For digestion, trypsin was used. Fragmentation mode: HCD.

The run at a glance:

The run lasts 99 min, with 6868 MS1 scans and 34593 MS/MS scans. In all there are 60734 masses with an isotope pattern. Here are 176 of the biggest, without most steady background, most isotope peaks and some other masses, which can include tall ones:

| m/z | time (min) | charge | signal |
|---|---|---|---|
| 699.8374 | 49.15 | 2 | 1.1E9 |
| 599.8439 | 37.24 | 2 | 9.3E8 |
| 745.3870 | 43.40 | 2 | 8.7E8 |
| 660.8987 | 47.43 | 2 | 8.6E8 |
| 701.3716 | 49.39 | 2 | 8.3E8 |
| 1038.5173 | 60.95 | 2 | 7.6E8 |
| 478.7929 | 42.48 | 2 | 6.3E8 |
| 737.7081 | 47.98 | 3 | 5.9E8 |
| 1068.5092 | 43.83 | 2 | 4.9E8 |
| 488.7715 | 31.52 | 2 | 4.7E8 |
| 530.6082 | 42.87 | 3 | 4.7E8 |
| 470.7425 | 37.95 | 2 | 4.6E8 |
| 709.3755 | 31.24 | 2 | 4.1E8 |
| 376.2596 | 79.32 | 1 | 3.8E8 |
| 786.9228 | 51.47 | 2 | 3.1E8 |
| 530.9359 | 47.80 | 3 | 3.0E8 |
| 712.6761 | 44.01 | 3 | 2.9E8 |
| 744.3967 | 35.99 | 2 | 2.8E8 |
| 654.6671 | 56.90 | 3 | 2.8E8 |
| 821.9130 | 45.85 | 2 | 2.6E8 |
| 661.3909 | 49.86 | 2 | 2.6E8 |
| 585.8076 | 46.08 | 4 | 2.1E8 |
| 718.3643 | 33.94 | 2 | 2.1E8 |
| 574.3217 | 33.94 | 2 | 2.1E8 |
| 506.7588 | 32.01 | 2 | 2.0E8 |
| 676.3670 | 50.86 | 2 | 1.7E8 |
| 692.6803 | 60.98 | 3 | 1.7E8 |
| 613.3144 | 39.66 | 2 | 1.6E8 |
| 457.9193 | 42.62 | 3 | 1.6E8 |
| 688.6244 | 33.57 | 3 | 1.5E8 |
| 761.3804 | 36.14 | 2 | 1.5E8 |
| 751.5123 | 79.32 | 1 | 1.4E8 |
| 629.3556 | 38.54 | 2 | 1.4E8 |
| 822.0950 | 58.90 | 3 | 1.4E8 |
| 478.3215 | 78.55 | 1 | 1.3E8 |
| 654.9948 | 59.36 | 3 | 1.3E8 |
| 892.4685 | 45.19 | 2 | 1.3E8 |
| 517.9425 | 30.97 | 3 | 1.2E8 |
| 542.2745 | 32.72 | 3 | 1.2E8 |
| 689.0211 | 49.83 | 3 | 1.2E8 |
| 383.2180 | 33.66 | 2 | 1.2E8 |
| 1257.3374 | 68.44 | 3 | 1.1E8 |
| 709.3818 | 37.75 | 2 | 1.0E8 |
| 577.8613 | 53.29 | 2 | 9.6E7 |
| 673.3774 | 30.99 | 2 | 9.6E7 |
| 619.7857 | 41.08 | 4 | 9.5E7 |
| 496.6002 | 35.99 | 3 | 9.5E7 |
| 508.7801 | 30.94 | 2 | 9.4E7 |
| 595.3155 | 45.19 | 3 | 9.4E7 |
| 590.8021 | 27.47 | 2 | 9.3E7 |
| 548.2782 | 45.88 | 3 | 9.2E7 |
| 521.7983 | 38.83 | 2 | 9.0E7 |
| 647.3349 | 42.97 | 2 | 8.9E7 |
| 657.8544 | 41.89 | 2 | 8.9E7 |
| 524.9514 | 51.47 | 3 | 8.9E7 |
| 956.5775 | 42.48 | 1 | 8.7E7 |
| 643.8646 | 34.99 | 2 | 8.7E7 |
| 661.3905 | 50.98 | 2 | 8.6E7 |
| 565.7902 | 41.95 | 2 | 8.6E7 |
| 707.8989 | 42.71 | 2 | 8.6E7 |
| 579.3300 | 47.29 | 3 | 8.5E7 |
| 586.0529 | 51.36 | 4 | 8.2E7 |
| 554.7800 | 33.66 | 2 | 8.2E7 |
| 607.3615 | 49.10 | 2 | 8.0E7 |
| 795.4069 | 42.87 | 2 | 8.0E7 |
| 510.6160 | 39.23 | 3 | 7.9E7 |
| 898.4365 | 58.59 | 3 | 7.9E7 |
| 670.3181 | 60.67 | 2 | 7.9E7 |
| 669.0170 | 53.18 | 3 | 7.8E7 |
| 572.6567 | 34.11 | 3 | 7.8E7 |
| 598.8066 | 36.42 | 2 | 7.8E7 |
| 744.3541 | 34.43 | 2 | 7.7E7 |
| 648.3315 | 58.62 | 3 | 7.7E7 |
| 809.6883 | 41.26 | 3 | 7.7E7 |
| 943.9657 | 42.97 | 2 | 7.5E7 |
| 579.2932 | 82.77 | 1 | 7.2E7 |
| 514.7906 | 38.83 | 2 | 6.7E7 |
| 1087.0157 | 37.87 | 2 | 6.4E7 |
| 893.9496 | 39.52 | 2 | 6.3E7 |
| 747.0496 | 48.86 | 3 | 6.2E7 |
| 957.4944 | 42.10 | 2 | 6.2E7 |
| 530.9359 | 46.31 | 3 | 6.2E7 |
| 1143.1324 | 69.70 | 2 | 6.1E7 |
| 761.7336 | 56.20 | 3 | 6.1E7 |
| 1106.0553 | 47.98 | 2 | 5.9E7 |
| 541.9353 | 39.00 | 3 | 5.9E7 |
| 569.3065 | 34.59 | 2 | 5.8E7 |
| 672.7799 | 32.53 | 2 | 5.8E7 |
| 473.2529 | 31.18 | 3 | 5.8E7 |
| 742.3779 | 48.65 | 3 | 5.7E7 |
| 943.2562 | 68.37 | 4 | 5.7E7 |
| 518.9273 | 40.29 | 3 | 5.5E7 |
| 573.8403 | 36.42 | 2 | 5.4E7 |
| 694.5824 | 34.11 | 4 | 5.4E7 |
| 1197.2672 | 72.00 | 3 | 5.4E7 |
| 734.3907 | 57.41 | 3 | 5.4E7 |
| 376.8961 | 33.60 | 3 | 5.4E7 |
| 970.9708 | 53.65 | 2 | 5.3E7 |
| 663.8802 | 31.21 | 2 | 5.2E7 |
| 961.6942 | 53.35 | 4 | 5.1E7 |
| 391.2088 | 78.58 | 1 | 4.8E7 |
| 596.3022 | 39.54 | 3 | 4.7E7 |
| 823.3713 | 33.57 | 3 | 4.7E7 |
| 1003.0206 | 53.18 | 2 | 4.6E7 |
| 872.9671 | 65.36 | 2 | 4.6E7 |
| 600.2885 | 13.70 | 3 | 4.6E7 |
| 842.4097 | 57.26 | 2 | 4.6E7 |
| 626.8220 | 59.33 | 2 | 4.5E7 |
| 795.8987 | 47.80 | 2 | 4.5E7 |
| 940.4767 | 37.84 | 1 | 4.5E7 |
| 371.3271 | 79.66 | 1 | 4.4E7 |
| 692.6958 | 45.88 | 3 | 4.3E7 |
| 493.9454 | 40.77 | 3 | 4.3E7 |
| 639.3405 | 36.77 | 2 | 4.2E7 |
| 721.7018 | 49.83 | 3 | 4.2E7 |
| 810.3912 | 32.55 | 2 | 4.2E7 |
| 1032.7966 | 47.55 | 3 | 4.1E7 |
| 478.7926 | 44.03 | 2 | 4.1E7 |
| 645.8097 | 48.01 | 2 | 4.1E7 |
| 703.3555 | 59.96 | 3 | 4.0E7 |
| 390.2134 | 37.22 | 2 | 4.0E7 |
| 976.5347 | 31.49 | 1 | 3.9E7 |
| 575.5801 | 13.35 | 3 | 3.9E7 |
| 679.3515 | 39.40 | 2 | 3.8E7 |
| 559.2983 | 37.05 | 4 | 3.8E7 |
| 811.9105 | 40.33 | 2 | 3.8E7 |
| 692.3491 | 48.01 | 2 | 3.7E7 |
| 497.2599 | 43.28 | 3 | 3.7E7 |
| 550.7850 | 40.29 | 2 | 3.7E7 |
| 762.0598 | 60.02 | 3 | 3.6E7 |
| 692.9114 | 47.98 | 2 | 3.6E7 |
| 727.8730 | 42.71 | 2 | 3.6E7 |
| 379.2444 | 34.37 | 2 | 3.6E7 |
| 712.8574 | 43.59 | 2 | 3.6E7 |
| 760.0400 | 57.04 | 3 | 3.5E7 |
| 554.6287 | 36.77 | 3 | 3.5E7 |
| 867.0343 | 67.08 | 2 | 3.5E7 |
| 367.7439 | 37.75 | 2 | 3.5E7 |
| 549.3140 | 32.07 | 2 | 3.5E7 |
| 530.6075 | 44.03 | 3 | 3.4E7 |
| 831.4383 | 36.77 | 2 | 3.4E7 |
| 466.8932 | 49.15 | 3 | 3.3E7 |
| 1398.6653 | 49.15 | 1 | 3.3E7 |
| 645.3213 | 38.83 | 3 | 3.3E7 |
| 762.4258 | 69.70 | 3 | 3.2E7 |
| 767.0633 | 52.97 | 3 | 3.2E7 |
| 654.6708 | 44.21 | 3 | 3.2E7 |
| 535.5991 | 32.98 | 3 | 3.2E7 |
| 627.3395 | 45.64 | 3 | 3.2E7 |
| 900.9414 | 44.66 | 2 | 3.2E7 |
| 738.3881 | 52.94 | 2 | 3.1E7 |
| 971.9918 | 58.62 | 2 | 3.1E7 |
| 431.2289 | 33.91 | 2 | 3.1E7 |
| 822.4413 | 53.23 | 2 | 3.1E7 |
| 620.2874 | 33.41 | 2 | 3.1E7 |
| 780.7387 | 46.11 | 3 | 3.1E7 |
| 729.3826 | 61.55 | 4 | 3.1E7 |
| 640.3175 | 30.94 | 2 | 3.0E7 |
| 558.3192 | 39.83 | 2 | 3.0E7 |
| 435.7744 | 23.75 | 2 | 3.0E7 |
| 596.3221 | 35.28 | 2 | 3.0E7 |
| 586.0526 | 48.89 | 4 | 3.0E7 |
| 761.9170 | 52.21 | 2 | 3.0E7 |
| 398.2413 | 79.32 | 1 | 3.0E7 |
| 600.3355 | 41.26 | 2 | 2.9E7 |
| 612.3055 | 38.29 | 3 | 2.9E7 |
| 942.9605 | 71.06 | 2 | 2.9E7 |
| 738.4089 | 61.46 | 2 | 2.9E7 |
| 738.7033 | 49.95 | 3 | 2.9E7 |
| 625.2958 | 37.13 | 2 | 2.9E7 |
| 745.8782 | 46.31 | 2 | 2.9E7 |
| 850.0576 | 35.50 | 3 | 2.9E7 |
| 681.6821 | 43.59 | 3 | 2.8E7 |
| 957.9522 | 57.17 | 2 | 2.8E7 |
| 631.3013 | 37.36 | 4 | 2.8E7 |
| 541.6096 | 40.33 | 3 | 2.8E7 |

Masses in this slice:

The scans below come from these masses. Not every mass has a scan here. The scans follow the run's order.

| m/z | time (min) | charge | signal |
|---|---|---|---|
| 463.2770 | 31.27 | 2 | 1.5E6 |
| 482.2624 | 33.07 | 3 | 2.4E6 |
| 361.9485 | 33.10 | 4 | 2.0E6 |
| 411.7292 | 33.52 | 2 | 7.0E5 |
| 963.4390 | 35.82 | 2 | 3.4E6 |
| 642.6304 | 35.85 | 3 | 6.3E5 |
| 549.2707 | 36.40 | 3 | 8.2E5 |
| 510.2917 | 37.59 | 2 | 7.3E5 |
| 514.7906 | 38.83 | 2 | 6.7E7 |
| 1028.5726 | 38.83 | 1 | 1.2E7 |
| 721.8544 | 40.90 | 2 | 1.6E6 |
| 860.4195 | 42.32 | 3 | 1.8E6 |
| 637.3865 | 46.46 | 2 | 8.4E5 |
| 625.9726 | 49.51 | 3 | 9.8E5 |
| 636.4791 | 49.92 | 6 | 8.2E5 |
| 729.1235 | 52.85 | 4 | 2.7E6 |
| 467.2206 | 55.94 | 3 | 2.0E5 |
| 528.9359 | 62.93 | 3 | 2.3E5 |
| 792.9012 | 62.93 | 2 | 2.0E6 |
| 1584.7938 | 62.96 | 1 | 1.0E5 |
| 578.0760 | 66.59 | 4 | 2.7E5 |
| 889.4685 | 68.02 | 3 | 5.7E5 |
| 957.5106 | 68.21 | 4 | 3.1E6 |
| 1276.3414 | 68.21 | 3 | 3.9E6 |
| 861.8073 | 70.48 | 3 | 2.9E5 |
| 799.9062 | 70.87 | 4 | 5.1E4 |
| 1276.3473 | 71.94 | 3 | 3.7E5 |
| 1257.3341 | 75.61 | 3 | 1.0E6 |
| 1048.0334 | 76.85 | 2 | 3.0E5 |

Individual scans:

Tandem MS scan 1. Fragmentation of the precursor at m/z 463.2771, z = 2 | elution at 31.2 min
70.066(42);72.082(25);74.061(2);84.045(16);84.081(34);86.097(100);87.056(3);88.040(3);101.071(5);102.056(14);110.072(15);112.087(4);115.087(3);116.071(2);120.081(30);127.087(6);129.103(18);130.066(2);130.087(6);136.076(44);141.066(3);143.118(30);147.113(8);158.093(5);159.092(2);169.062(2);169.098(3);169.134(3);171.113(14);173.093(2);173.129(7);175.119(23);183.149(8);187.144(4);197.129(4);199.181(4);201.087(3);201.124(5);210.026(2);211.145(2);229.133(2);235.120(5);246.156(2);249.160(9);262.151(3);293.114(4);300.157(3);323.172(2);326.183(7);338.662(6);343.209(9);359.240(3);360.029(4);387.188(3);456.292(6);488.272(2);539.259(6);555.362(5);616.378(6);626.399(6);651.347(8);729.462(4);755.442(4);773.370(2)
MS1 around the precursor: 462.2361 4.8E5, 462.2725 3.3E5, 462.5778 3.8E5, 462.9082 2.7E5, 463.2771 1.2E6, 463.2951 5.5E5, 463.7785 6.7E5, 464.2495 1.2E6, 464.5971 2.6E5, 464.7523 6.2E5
Possible peptides:
1. GLEAVLPAR: confident
Fragment matches:
immonium P: 70.07
immonium V: 72.08
immonium E-H2O: 84.05
immonium L/I: 86.10
immonium E: 102.06
immonium R-NH3: 112.09
a2: 143.12
y1-NH3: 158.09
PA internal: 169.10
b2: 171.11
EA-CO internal: 173.09
y1: 175.12
LP-CO internal: 183.15
EA internal: 201.09
LP internal: 211.15
y2-NH3: 229.13
y2: 246.16
b3: 300.16
y3-NH3: 326.18
y3: 343.21
y4: 456.29
y5: 555.36
y6: 626.40
y7: 755.44

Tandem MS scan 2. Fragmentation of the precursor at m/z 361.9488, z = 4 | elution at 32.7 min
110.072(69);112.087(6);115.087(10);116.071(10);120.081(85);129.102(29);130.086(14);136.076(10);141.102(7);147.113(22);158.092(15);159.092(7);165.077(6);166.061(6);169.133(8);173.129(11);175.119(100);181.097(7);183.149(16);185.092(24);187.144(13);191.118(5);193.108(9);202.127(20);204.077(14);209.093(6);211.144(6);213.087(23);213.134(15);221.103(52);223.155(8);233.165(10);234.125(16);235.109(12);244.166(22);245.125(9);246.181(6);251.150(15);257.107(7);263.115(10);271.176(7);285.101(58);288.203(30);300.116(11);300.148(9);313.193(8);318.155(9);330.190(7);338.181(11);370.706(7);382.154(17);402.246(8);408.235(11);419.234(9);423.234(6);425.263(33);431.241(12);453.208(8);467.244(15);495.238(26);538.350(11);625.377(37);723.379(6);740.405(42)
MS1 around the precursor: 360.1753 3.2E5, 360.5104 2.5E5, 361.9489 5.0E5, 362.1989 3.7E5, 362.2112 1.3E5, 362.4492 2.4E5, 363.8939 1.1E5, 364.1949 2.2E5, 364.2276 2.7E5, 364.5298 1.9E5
Possible peptides:
1. M[+15.9949]HPLLPDSLHLR: confident
Fragment matches:
immonium H: 110.07
immonium R-NH3: 112.09
y1-NH3: 158.09
y1: 175.12
PL-CO internal: 183.15
PD-CO internal: 185.09
PL internal: 211.14
PD internal: 213.09
y3++: 213.13
b2-CH4SO: 221.10
LH-CO internal: 223.16
LH internal: 251.15
a2: 257.11
y2-NH3: 271.18
b2: 285.10
y2: 288.20
y5++: 313.19
b3-CH4SO: 318.16
SLH internal: 338.18
y6++: 370.71
b3: 382.15
y3-NH3: 408.24
y7++: 419.23
y3: 425.26
b4-CH4SO: 431.24
DSLH internal: 453.21
a4: 467.24
b4: 495.24
y4: 538.35
y5: 625.38
y6-NH3: 723.38
y6: 740.41

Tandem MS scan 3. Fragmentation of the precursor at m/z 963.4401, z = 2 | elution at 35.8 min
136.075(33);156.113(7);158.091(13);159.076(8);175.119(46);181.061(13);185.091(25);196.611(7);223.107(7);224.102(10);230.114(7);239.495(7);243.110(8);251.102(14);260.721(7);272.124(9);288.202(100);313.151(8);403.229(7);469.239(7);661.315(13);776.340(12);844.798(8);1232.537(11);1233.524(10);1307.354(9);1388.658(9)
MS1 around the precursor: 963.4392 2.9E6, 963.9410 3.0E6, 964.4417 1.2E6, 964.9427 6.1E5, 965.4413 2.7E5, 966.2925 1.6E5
Possible peptides:
1. AGTTSYLVNQDDEEDLR: fairly confident
Fragment matches:
immonium Y: 136.08
y1-NH3: 158.09
GT internal: 159.08
y1: 175.12
SY-CO internal: 223.11
b3: 230.11
NQ internal: 243.11
SY internal: 251.10
y2: 288.20
b4-H2O: 313.15
y3: 403.23
y5: 661.32
y6: 776.34
y10: 1232.54

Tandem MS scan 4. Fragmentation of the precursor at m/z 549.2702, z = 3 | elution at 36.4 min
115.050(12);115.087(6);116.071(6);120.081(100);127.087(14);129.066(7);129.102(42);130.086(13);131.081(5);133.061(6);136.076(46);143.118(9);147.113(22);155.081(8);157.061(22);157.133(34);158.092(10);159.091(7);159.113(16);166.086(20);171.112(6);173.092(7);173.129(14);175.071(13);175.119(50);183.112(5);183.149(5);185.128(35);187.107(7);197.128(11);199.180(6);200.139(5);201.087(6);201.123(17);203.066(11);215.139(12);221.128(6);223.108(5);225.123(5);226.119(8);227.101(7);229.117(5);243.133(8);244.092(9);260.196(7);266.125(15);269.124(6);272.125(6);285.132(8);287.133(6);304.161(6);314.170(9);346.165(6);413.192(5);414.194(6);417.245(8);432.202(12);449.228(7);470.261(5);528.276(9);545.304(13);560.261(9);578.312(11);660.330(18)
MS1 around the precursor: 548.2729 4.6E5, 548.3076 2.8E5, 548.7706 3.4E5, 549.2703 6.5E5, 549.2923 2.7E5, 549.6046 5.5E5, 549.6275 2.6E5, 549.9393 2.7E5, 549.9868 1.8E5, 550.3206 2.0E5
Possible peptides:
1. FFHQPESIDQLER: confident
Fragment matches:
immonium F: 120.08
y1-NH3: 158.09
y1: 175.12
y2-NH3: 287.13
y2: 304.16
FHQ internal: 413.19
b3-H2O: 414.19
y3: 417.25
b3: 432.20
IDQL internal: 470.26
y4-NH3: 528.28
y4: 545.30
b4: 560.26
y5: 660.33

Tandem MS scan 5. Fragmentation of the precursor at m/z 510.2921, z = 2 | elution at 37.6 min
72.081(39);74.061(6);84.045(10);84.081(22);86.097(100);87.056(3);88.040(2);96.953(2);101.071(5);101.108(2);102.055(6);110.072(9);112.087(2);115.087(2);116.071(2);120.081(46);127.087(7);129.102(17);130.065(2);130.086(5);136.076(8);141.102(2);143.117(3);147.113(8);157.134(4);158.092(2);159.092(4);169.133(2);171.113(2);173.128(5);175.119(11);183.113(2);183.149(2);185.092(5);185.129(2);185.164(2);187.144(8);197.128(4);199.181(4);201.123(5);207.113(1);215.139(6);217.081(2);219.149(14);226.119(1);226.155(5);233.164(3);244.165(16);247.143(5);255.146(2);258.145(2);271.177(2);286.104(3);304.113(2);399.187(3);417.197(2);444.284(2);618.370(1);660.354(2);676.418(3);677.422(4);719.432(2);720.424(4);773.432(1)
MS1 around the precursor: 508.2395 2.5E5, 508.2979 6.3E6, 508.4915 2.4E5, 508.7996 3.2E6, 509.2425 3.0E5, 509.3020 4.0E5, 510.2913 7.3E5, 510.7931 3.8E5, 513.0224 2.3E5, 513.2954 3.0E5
Possible peptides:
1. VFITDSLPK: fairly confident
2. VFLTDSLPK: doubtful
Fragment matches (first sequence):
immonium V: 72.08
immonium T: 74.06
immonium K-NH3: 84.08
immonium L/I: 86.10
immonium D: 88.04
immonium K: 101.11
immonium F: 120.08
y1-H2O: 129.10
y1-NH3: 130.09
y1: 147.11
SL-CO internal: 173.13
SL-H2O internal: 183.11
IT-CO internal: 187.14
IT-H2O internal: 197.13
SL internal: 201.12
IT internal: 215.14
TD internal: 217.08
a2: 219.15
y2-H2O: 226.16
y2: 244.17
b2: 247.14
TDS-H2O internal: 286.10
TDS internal: 304.11
ITDS internal: 417.20
y4: 444.28
y6: 660.35
y7: 773.43

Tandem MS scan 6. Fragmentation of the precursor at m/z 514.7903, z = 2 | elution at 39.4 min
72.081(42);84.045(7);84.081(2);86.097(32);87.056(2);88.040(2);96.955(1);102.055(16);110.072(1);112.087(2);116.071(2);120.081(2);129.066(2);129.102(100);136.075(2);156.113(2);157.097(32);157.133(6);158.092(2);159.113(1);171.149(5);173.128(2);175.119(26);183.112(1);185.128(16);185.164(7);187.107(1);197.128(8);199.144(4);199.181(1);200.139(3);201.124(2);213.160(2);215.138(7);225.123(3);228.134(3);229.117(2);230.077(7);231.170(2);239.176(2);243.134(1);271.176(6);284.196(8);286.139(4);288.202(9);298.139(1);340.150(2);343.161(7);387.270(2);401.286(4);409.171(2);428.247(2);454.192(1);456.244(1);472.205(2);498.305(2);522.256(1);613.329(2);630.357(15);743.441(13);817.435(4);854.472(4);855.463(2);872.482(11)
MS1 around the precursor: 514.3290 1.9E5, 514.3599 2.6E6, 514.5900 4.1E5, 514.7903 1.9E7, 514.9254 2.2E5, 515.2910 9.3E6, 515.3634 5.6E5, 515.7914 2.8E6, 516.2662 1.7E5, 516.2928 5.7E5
Possible peptides:
1. GVELDNIIR: fairly confident
Fragment matches:
immonium V: 72.08
immonium E-H2O: 84.05
immonium L/I: 86.10
immonium N: 87.06
immonium D: 88.04
immonium E: 102.06
immonium R-NH3: 112.09
a2: 129.10
b2: 157.10
y1-NH3: 158.09
y1: 175.12
NI-CO internal: 200.14
VE-CO internal: 201.12
EL-CO internal: 215.14
EL-H2O internal: 225.12
NI internal: 228.13
VE internal: 229.12
DN internal: 230.08
EL internal: 243.13
y2-NH3: 271.18
b3: 286.14
y2: 288.20
LDN internal: 343.16
y3: 401.29
LDNI internal: 456.24
ELDN internal: 472.21
y4-NH3: 498.31
y5-NH3: 613.33
y5: 630.36
y6: 743.44
y7-NH3: 855.46
y7: 872.48

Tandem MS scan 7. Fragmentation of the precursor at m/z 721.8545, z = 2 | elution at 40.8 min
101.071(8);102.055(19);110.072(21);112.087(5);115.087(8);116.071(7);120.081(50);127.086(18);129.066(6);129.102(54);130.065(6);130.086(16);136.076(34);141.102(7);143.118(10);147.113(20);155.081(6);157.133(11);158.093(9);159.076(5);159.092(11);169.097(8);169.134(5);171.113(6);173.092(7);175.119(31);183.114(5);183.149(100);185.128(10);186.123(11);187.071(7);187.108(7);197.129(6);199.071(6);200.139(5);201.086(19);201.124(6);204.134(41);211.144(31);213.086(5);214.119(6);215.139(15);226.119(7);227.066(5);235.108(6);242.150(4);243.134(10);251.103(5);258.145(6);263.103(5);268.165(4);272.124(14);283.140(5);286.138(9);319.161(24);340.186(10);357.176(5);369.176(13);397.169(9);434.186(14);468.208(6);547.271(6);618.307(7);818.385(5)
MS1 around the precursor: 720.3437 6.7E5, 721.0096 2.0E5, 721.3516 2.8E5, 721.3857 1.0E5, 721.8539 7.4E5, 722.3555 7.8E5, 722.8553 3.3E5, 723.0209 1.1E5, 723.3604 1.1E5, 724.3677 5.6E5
Possible peptides:
1. PLEDGLAEAIDDGK: confident
Fragment matches:
immonium E: 102.06
y1-H2O: 129.10
y1-NH3: 130.09
y1: 147.11
a2: 183.15
y2-H2O: 186.12
y2-NH3: 187.11
y2: 204.13
b2: 211.14
GLA internal: 242.15
AEA internal: 272.12
DGL internal: 286.14
y3: 319.16
b3: 340.19
DGLA internal: 357.18
y4: 434.19
y5: 547.27
y6: 618.31
y8: 818.39

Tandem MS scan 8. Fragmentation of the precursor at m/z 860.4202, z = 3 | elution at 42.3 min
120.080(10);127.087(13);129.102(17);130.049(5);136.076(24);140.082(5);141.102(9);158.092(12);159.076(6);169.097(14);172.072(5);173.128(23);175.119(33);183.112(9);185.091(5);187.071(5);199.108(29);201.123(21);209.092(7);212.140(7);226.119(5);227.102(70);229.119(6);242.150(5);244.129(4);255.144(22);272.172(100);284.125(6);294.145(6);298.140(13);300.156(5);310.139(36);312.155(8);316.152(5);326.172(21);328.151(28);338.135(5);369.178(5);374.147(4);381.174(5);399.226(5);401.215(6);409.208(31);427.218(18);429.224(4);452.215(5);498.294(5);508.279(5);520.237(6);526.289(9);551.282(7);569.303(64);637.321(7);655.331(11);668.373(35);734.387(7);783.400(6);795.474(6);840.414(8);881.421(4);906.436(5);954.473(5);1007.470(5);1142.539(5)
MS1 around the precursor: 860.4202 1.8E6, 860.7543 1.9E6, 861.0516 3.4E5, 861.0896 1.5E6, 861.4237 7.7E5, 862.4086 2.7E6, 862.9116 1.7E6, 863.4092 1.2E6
Possible peptides:
1. AAPETVVEPEVTVDSTNGDVPAEPR: fairly confident
Fragment matches:
y1-NH3: 158.09
y1: 175.12
a3: 212.14
y2-NH3: 255.14
y2: 272.17
APE internal: 298.14
PET-H2O internal: 310.14
DVP internal: 312.16
TVD internal: 316.15
y6-NH3++: 326.17
PET internal: 328.15
b4: 369.18
y3: 401.22
PETV internal: 427.22
b5-H2O: 452.22
PETVV internal: 526.29
b6-H2O: 551.28
b6: 569.30
PETVVE internal: 655.33
b7: 668.37
y7: 783.40
y8: 840.41
y9: 954.47
y11: 1142.54

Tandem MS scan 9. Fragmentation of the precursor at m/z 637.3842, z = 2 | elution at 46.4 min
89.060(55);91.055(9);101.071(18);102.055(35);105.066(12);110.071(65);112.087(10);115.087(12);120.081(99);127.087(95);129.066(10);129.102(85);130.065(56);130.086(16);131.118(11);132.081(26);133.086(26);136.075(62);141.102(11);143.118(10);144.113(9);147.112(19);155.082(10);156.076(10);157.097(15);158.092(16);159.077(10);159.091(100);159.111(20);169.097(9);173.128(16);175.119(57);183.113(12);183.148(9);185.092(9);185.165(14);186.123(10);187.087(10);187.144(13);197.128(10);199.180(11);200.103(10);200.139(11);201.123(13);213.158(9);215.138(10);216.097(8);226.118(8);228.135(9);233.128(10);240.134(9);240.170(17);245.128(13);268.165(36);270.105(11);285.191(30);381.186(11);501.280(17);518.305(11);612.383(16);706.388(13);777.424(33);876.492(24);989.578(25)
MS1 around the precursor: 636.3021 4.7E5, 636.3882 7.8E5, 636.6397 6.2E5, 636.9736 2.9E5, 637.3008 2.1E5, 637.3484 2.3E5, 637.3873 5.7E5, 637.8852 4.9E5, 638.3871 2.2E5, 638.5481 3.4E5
Possible peptides:
1. [+43.0058]-LKLVASTPFVR: tentative
2. LK[+43.0058]LVASTPFVR: tentative
Fragment matches (first sequence):
immonium R-NH3: 112.09
immonium F: 120.08
a1: 129.10
b1: 157.10
y1-NH3: 158.09
y1: 175.12
b2-NH3: 268.17
b2: 285.19
y4-NH3: 501.28
y4: 518.31
y6: 706.39
y7: 777.42
y8: 876.49
y9: 989.58

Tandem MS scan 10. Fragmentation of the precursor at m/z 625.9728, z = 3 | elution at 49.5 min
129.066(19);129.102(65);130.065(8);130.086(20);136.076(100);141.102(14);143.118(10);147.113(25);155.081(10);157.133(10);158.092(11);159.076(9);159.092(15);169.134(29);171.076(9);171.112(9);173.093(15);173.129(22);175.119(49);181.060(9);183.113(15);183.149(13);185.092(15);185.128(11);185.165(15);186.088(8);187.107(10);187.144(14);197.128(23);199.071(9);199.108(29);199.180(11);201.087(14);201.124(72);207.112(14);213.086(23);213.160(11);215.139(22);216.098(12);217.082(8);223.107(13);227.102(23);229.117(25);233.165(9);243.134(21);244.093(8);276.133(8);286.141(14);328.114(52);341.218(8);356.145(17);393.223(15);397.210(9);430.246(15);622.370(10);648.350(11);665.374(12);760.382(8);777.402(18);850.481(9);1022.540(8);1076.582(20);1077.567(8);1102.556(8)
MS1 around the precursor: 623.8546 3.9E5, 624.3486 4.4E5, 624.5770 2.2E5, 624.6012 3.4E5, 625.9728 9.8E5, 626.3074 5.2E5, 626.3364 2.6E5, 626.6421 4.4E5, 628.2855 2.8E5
Possible peptides: unidentified

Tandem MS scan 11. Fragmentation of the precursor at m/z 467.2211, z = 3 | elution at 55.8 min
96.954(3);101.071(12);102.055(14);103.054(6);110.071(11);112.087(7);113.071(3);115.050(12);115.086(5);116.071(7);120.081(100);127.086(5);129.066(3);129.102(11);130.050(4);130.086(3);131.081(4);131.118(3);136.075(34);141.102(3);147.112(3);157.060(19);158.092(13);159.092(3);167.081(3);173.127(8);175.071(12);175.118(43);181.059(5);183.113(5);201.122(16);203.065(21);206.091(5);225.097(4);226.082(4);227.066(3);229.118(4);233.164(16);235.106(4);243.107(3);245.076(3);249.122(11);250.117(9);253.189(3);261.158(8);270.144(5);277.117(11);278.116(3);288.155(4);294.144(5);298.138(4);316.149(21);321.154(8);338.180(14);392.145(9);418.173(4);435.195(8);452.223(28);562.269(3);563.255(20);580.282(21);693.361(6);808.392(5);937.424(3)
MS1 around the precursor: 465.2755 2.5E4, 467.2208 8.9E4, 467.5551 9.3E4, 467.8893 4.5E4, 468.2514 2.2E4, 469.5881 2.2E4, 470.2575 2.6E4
Possible peptides: not identified

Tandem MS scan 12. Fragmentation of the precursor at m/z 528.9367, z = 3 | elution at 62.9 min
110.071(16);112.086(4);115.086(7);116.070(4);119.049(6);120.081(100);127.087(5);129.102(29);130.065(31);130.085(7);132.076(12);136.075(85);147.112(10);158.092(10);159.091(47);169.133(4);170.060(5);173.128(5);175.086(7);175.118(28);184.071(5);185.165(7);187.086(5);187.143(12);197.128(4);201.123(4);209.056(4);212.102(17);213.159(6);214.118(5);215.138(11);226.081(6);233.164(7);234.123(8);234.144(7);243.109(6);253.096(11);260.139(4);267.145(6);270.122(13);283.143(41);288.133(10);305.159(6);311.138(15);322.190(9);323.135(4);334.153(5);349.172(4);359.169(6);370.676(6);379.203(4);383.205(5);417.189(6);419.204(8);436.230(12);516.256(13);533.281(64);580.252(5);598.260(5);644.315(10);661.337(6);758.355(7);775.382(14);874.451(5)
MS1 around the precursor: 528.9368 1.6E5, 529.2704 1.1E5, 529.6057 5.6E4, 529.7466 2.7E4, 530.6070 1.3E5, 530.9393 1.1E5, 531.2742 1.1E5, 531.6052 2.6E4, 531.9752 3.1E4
Possible peptides:
1. YFWTLVNQPNFR: confident
Fragment matches:
immonium R-NH3: 112.09
immonium F: 120.08
immonium Y: 136.08
y1-NH3: 158.09
immonium W: 159.09
y1: 175.12
LV-CO internal: 185.17
TL-CO internal: 187.14
TL-H2O internal: 197.13
PN internal: 212.10
LV internal: 213.16
VN internal: 214.12
TL internal: 215.14
NQ internal: 243.11
WT-CO internal: 260.14
y4++: 267.15
WT-H2O internal: 270.12
a2: 283.14
WT internal: 288.13
y2-NH3: 305.16
b2: 311.14
y2: 322.19
FW internal: 334.15
PNF internal: 359.17
y3-NH3: 419.20
y3: 436.23
y4-NH3: 516.26
y4: 533.28
b4-H2O: 580.25
b4: 598.26
y5-NH3: 644.32
y5: 661.34
y6-NH3: 758.36
y6: 775.38
y7: 874.45

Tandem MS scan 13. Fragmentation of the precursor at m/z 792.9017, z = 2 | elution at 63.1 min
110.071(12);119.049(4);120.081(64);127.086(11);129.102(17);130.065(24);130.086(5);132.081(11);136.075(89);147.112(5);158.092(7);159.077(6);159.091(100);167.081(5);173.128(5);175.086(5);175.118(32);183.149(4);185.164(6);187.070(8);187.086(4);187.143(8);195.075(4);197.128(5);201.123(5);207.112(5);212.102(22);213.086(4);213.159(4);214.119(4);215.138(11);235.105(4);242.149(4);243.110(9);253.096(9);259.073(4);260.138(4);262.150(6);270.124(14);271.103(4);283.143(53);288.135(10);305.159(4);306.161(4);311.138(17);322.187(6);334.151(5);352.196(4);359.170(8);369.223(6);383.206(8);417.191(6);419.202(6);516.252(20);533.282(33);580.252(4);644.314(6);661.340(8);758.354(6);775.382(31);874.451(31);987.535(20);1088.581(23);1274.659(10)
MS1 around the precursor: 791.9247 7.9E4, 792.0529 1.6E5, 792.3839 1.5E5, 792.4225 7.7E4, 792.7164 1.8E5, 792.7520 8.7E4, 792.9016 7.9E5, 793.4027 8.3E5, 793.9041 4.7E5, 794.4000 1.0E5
Same neutral mass as scan 12, in a different charge state and at about the same time. Shared peaks include scan 12's b2, y1, y2, y4, y5, y6 and y7.
Possible peptides:
1. YFWTLVNQPNFR: confident
Fragment matches:
immonium F: 120.08
immonium Y: 136.08
y1-NH3: 158.09
immonium W: 159.09
y1: 175.12
LV-CO internal: 185.16
TL-CO internal: 187.14
TL-H2O internal: 197.13
PN internal: 212.10
LV internal: 213.16
VN internal: 214.12
TL internal: 215.14
NQ internal: 243.11
WT-CO internal: 260.14
WT-H2O internal: 270.12
a2: 283.14
WT internal: 288.14
y2-NH3: 305.16
b2: 311.14
y2: 322.19
PNF internal: 359.17
y3-NH3: 419.20
y4-NH3: 516.25
y4: 533.28
b4-H2O: 580.25
y5-NH3: 644.31
y5: 661.34
y6-NH3: 758.35
y6: 775.38
y7: 874.45
y8: 987.54
y9: 1088.58
y10: 1274.66

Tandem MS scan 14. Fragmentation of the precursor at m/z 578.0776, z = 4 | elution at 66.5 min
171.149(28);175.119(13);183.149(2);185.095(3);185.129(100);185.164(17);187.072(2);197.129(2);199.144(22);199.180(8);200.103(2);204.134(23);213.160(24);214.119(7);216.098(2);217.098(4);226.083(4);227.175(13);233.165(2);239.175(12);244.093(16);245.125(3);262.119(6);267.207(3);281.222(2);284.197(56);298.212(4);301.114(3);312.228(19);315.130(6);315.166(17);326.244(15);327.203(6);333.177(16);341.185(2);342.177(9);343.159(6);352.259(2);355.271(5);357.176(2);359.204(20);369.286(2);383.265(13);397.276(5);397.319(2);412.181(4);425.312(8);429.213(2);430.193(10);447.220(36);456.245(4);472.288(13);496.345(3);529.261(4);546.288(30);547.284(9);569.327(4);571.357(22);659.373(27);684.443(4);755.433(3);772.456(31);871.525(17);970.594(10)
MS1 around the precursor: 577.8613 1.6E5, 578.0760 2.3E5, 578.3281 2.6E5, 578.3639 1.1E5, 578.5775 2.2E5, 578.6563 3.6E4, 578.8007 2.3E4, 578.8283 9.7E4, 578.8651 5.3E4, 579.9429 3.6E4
Possible peptides:
1. FNSPLAHK[+43.0058]IIAGADFIVIPSR: doubtful
Fragment matches:
y1: 175.12
y2-NH3: 245.13
b2: 262.12
y3-NH3: 342.18
y3: 359.20
y4: 472.29
y5: 571.36
y6: 684.44

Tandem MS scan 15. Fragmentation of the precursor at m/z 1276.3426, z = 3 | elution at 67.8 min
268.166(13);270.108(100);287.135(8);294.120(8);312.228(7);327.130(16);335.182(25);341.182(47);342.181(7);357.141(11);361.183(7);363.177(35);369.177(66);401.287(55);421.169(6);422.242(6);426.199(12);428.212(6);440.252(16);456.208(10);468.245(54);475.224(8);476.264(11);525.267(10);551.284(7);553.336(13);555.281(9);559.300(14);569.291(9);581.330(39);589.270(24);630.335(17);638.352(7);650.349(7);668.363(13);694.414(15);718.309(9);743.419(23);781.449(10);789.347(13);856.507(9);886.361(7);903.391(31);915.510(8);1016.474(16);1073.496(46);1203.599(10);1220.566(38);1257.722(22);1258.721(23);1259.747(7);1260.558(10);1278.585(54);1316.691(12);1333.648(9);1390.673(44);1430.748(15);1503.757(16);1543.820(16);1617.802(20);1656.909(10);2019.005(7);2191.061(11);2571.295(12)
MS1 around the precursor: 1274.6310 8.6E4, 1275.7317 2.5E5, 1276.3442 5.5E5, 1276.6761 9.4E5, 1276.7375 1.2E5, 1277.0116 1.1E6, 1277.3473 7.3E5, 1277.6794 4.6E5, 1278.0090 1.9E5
Possible peptides:
1. LSPGDVVIIPAGHPVAITASSNLNLLGFGINAENNE[+57.0215]R: leaning
Fragment matches:
PVA internal: 268.17
PGD internal: 270.11
VVI internal: 312.23
SPGD internal: 357.14
y2: 361.18
PAGH internal: 363.18
PGDV internal: 369.18
INAE internal: 428.21
PGDVV internal: 468.25
y3: 475.22
b6-H2O: 551.28
PVAITA internal: 553.34
PAGHPV internal: 559.30
b6: 569.29
PGDVVI internal: 581.33
y4: 589.27
b7-H2O: 650.35
b7: 668.36
y5: 718.31
b8: 781.45
y6: 789.35
y7-NH3: 886.36
y7: 903.39
y8: 1016.47
y9: 1073.50
y10: 1220.57
y11-NH3: 1260.56
y12: 1390.67
y13: 1503.76
y14: 1617.80
y18: 2019.01
y20: 2191.06
y24: 2571.30

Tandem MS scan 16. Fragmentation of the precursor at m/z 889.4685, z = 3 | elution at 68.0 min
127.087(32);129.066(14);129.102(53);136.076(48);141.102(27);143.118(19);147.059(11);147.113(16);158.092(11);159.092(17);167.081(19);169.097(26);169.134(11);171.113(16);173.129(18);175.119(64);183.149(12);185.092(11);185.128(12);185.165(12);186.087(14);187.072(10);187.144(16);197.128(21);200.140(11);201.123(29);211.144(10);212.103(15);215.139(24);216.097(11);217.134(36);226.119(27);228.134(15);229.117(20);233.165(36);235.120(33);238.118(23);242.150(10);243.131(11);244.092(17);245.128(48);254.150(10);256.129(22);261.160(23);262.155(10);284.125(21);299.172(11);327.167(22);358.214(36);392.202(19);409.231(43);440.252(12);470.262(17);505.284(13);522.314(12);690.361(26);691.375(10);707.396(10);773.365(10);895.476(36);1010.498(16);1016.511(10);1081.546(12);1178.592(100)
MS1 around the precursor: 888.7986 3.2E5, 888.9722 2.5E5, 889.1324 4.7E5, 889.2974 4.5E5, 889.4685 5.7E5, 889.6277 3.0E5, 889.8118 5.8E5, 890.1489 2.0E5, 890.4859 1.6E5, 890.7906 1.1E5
Possible peptides:
1. LFPFLFGQPSAALVPADSTNALPHR: fairly confident
Fragment matches:
y1-NH3: 158.09
y1: 175.12
a2: 233.17
PSA-H2O internal: 238.12
PSA internal: 256.13
b2: 261.16
PAD internal: 284.13
NAL internal: 299.17
PSAA internal: 327.17
b3: 358.21
y3-NH3: 392.20
y3: 409.23
PSAAL internal: 440.25
b4: 505.28
y4: 522.31
PFLFGQ internal: 690.36
y6: 707.40
y8: 895.48
y9: 1010.50
y20-NH3++: 1016.51
y10: 1081.55
y11: 1178.59

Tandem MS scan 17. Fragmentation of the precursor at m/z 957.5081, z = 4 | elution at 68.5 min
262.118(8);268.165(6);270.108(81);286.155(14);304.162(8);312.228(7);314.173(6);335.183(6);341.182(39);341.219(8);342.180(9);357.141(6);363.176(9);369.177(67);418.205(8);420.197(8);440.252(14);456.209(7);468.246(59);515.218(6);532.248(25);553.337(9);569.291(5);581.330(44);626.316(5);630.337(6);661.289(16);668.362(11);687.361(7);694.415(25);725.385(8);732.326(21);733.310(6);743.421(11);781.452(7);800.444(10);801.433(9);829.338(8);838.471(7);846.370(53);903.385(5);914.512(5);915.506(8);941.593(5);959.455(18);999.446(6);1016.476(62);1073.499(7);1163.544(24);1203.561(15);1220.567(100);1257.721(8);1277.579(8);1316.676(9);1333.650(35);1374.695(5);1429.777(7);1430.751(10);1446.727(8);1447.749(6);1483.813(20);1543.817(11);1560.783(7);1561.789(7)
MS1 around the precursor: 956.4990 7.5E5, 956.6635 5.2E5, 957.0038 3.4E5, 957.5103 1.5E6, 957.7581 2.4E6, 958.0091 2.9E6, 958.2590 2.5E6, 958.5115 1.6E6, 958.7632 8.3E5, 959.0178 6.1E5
Possible peptides:
1. [+57.0215]-LSPGDVVIIPAGHPVAITASSNLNLLGFGINAENNER: doubtful
2. LSPGDVVIIPAGH[+57.0215]PVAITASSNLNLLGFGINAENNER: doubtful
3. LSPGD[+57.0215]VVIIPAGHPVAITASSNLNLLGFGINAENNER: doubtful
Fragment matches (first sequence):
GFG internal: 262.12
PVA internal: 268.17
PGD internal: 270.11
y2-H2O: 286.16
y2: 304.16
VVI internal: 312.23
DVV internal: 314.17
LNL internal: 341.22
NLN internal: 342.18
SPGD internal: 357.14
PAGH internal: 363.18
PGDV internal: 369.18
y3: 418.21
PGDVV internal: 468.25
y4-NH3: 515.22
y4: 532.25
PVAITA internal: 553.34
PGDVVI internal: 581.33
b6: 626.32
y5: 661.29
b7: 725.39
y6: 732.33
y7-NH3: 829.34
b8: 838.47
y7: 846.37
y8: 959.46
y9-NH3: 999.45
y9: 1016.48
y10: 1163.54
y11: 1220.57
y12: 1333.65
y13: 1446.73
y14: 1560.78
y14 iso1: 1561.79

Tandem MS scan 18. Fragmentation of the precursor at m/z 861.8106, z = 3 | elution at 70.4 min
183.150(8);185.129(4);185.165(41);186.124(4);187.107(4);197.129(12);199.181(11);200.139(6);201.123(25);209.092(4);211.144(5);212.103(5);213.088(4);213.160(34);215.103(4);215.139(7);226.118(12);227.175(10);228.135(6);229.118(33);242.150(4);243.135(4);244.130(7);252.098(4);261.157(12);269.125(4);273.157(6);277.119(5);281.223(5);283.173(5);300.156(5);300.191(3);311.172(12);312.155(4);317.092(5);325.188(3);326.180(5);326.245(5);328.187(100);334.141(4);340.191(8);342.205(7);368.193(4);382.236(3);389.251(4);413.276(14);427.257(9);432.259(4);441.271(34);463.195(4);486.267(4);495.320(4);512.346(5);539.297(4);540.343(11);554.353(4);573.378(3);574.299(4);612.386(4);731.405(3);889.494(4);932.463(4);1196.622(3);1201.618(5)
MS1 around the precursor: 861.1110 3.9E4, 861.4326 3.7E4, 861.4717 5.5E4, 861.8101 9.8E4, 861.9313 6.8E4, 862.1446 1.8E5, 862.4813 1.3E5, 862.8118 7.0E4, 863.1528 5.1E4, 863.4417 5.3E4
Possible peptides: no reliable match

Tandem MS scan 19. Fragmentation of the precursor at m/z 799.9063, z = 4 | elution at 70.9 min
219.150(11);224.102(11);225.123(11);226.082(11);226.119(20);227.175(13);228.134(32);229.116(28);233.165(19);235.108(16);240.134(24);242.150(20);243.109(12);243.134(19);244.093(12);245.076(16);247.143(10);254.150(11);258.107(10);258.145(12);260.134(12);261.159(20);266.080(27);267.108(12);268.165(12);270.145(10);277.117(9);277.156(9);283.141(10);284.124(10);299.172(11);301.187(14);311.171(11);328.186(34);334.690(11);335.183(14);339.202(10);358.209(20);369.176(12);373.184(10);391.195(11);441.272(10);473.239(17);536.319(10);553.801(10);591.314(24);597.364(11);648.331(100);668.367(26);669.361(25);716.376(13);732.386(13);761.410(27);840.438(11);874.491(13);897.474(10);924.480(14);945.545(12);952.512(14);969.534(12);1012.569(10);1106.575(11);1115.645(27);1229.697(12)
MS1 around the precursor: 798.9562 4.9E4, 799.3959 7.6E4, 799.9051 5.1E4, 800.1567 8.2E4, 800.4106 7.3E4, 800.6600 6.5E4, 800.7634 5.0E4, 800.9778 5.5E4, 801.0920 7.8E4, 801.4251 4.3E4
Possible peptides:
1. LTALHSSIEK[+43.0058]LLYGTEQTDEYIGSLTDR: doubtful
Fragment matches:
IGS-H2O internal: 240.13
IGS internal: 258.15
b3-H2O: 268.17
y3-H2O: 373.18
y3: 391.20
b5: 536.32
b10-NH3++: 553.80
y5: 591.31
y6: 648.33
y7: 761.41
y8: 924.48
b9: 952.51
b10-NH3: 1106.58

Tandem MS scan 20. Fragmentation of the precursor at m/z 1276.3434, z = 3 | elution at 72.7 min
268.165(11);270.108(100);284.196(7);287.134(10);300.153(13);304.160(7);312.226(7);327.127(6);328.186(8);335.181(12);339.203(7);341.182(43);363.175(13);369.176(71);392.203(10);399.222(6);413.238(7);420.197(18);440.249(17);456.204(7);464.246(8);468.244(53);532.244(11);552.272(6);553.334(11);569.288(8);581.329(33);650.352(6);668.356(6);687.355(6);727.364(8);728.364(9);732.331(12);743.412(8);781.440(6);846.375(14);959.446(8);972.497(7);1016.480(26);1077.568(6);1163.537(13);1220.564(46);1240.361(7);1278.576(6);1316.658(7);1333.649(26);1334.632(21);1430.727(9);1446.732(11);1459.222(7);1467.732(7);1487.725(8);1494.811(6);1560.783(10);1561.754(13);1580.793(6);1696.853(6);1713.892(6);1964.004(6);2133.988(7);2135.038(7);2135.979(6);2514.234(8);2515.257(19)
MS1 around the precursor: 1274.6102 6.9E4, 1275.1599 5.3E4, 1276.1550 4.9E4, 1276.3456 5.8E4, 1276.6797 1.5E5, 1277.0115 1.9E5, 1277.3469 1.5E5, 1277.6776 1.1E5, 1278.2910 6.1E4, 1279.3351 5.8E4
Possible peptides: no confident match

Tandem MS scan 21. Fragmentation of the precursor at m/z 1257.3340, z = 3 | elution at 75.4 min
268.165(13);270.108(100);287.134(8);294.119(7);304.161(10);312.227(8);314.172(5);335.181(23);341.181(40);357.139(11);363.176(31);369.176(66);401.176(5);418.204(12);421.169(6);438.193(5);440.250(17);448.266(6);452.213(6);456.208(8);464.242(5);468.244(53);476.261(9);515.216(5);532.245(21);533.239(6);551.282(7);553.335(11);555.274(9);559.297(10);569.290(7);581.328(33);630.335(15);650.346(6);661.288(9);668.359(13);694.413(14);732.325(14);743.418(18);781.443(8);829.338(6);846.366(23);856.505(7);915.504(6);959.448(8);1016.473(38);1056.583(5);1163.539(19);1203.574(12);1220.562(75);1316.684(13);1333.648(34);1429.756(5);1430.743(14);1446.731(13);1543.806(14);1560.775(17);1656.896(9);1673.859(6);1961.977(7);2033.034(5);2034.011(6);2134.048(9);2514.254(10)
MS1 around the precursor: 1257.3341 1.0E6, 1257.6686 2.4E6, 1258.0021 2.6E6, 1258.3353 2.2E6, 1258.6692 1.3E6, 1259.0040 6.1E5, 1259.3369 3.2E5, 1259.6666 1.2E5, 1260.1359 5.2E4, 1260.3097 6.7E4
Possible peptides:
1. LSPGDVVIIPAGHPVAITASSNLNLLGFGINAENNER: confident
Fragment matches:
PVA internal: 268.17
PGD internal: 270.11
y2-NH3: 287.13
y2: 304.16
VVI internal: 312.23
DVV internal: 314.17
SPGD internal: 357.14
PAGH internal: 363.18
PGDV internal: 369.18
y3-NH3: 401.18
y3: 418.20
b5-H2O: 452.21
PGDVV internal: 468.24
y4-NH3: 515.22
y4: 532.25
b6-H2O: 551.28
PVAITA internal: 553.34
PAGHPV internal: 559.30
b6: 569.29
PGDVVI internal: 581.33
b7-H2O: 650.35
y5: 661.29
b7: 668.36
y6: 732.33
b8: 781.44
y7-NH3: 829.34
y7: 846.37
y8: 959.45
y9: 1016.47
y10: 1163.54
y11: 1220.56
y12: 1333.65
y13: 1446.73
y14: 1560.78
y15: 1673.86
y18: 1961.98
y20: 2134.05

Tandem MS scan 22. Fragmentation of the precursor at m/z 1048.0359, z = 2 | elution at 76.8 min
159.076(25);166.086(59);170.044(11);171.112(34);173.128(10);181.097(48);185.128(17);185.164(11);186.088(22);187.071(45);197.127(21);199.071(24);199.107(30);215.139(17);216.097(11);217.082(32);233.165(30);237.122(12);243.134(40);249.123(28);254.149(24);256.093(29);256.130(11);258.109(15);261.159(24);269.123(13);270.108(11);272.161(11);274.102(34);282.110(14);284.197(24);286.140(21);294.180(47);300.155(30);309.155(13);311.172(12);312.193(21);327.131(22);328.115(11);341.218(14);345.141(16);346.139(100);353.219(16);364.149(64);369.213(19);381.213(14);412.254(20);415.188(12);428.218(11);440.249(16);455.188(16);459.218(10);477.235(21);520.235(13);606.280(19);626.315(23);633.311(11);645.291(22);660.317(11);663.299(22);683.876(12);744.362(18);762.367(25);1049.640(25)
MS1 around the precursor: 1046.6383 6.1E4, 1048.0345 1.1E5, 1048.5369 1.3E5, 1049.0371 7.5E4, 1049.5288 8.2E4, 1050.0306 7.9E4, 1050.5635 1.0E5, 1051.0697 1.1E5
Possible peptides:
1. DTFLEGVLASLPTLGAGESAF: fairly confident
Fragment matches:
y1: 166.09
GAG internal: 186.09
b2-H2O: 199.07
b2: 217.08
y2: 237.12
LAS-H2O internal: 254.15
GES-H2O internal: 256.09
AGE internal: 258.11
LAS internal: 272.16
GES internal: 274.10
VLA internal: 284.20
EGV internal: 286.14
LPT-H2O internal: 294.18
LEG internal: 300.16
LPT internal: 312.19
GVLA internal: 341.22
AGES internal: 345.14
b3-H2O: 346.14
b3: 364.15
ASLP internal: 369.21
PTLGA internal: 440.25
b4-H2O: 459.22
b4: 477.24
b5: 606.28
b6-H2O: 645.29
b6: 663.30
b7-H2O: 744.36
b7: 762.37

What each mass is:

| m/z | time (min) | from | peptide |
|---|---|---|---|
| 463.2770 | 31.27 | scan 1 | GLEAVLPAR |
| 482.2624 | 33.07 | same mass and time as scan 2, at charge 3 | M[+15.9949]HPLLPDSLHLR |
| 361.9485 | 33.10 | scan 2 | M[+15.9949]HPLLPDSLHLR |
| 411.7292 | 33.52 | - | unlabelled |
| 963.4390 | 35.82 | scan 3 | AGTTSYLVNQDDEEDLR |
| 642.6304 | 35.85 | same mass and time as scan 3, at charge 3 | AGTTSYLVNQDDEEDLR |
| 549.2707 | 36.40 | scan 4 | FFHQPESIDQLER |
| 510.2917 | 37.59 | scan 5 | VFITDSLPK |
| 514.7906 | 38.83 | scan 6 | GVELDNIIR |
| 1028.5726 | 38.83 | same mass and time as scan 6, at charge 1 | GVELDNIIR |
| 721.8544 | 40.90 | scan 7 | PLEDGLAEAIDDGK |
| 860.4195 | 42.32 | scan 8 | AAPETVVEPEVTVDSTNGDVPAEPR |
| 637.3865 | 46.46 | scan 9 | [+43.0058]-LKLVASTPFVR (site uncertain) |
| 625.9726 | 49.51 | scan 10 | unlabelled |
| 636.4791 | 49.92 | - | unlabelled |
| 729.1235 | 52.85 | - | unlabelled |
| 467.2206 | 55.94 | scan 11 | unlabelled |
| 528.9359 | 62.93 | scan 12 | YFWTLVNQPNFR |
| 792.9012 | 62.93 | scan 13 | YFWTLVNQPNFR |
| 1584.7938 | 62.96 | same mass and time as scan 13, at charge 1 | YFWTLVNQPNFR |
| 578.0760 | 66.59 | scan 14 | FNSPLAHK[+43.0058]IIAGADFIVIPSR (only a guess) |
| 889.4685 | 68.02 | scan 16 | LFPFLFGQPSAALVPADSTNALPHR |
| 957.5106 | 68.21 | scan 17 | [+57.0215]-LSPGDVVIIPAGHPVAITASSNLNLLGFGINAENNER (only a guess) |
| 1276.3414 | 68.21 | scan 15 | LSPGDVVIIPAGHPVAITASSNLNLLGFGINAENNE[+57.0215]R (uncertain) |
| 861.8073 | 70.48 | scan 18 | unlabelled |
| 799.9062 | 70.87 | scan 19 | LTALHSSIEK[+43.0058]LLYGTEQTDEYIGSLTDR (only a guess) |
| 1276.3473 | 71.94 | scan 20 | unlabelled |
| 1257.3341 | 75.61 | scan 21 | LSPGDVVIIPAGHPVAITASSNLNLLGFGINAENNER |
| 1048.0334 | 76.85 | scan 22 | DTFLEGVLASLPTLGAGESAF |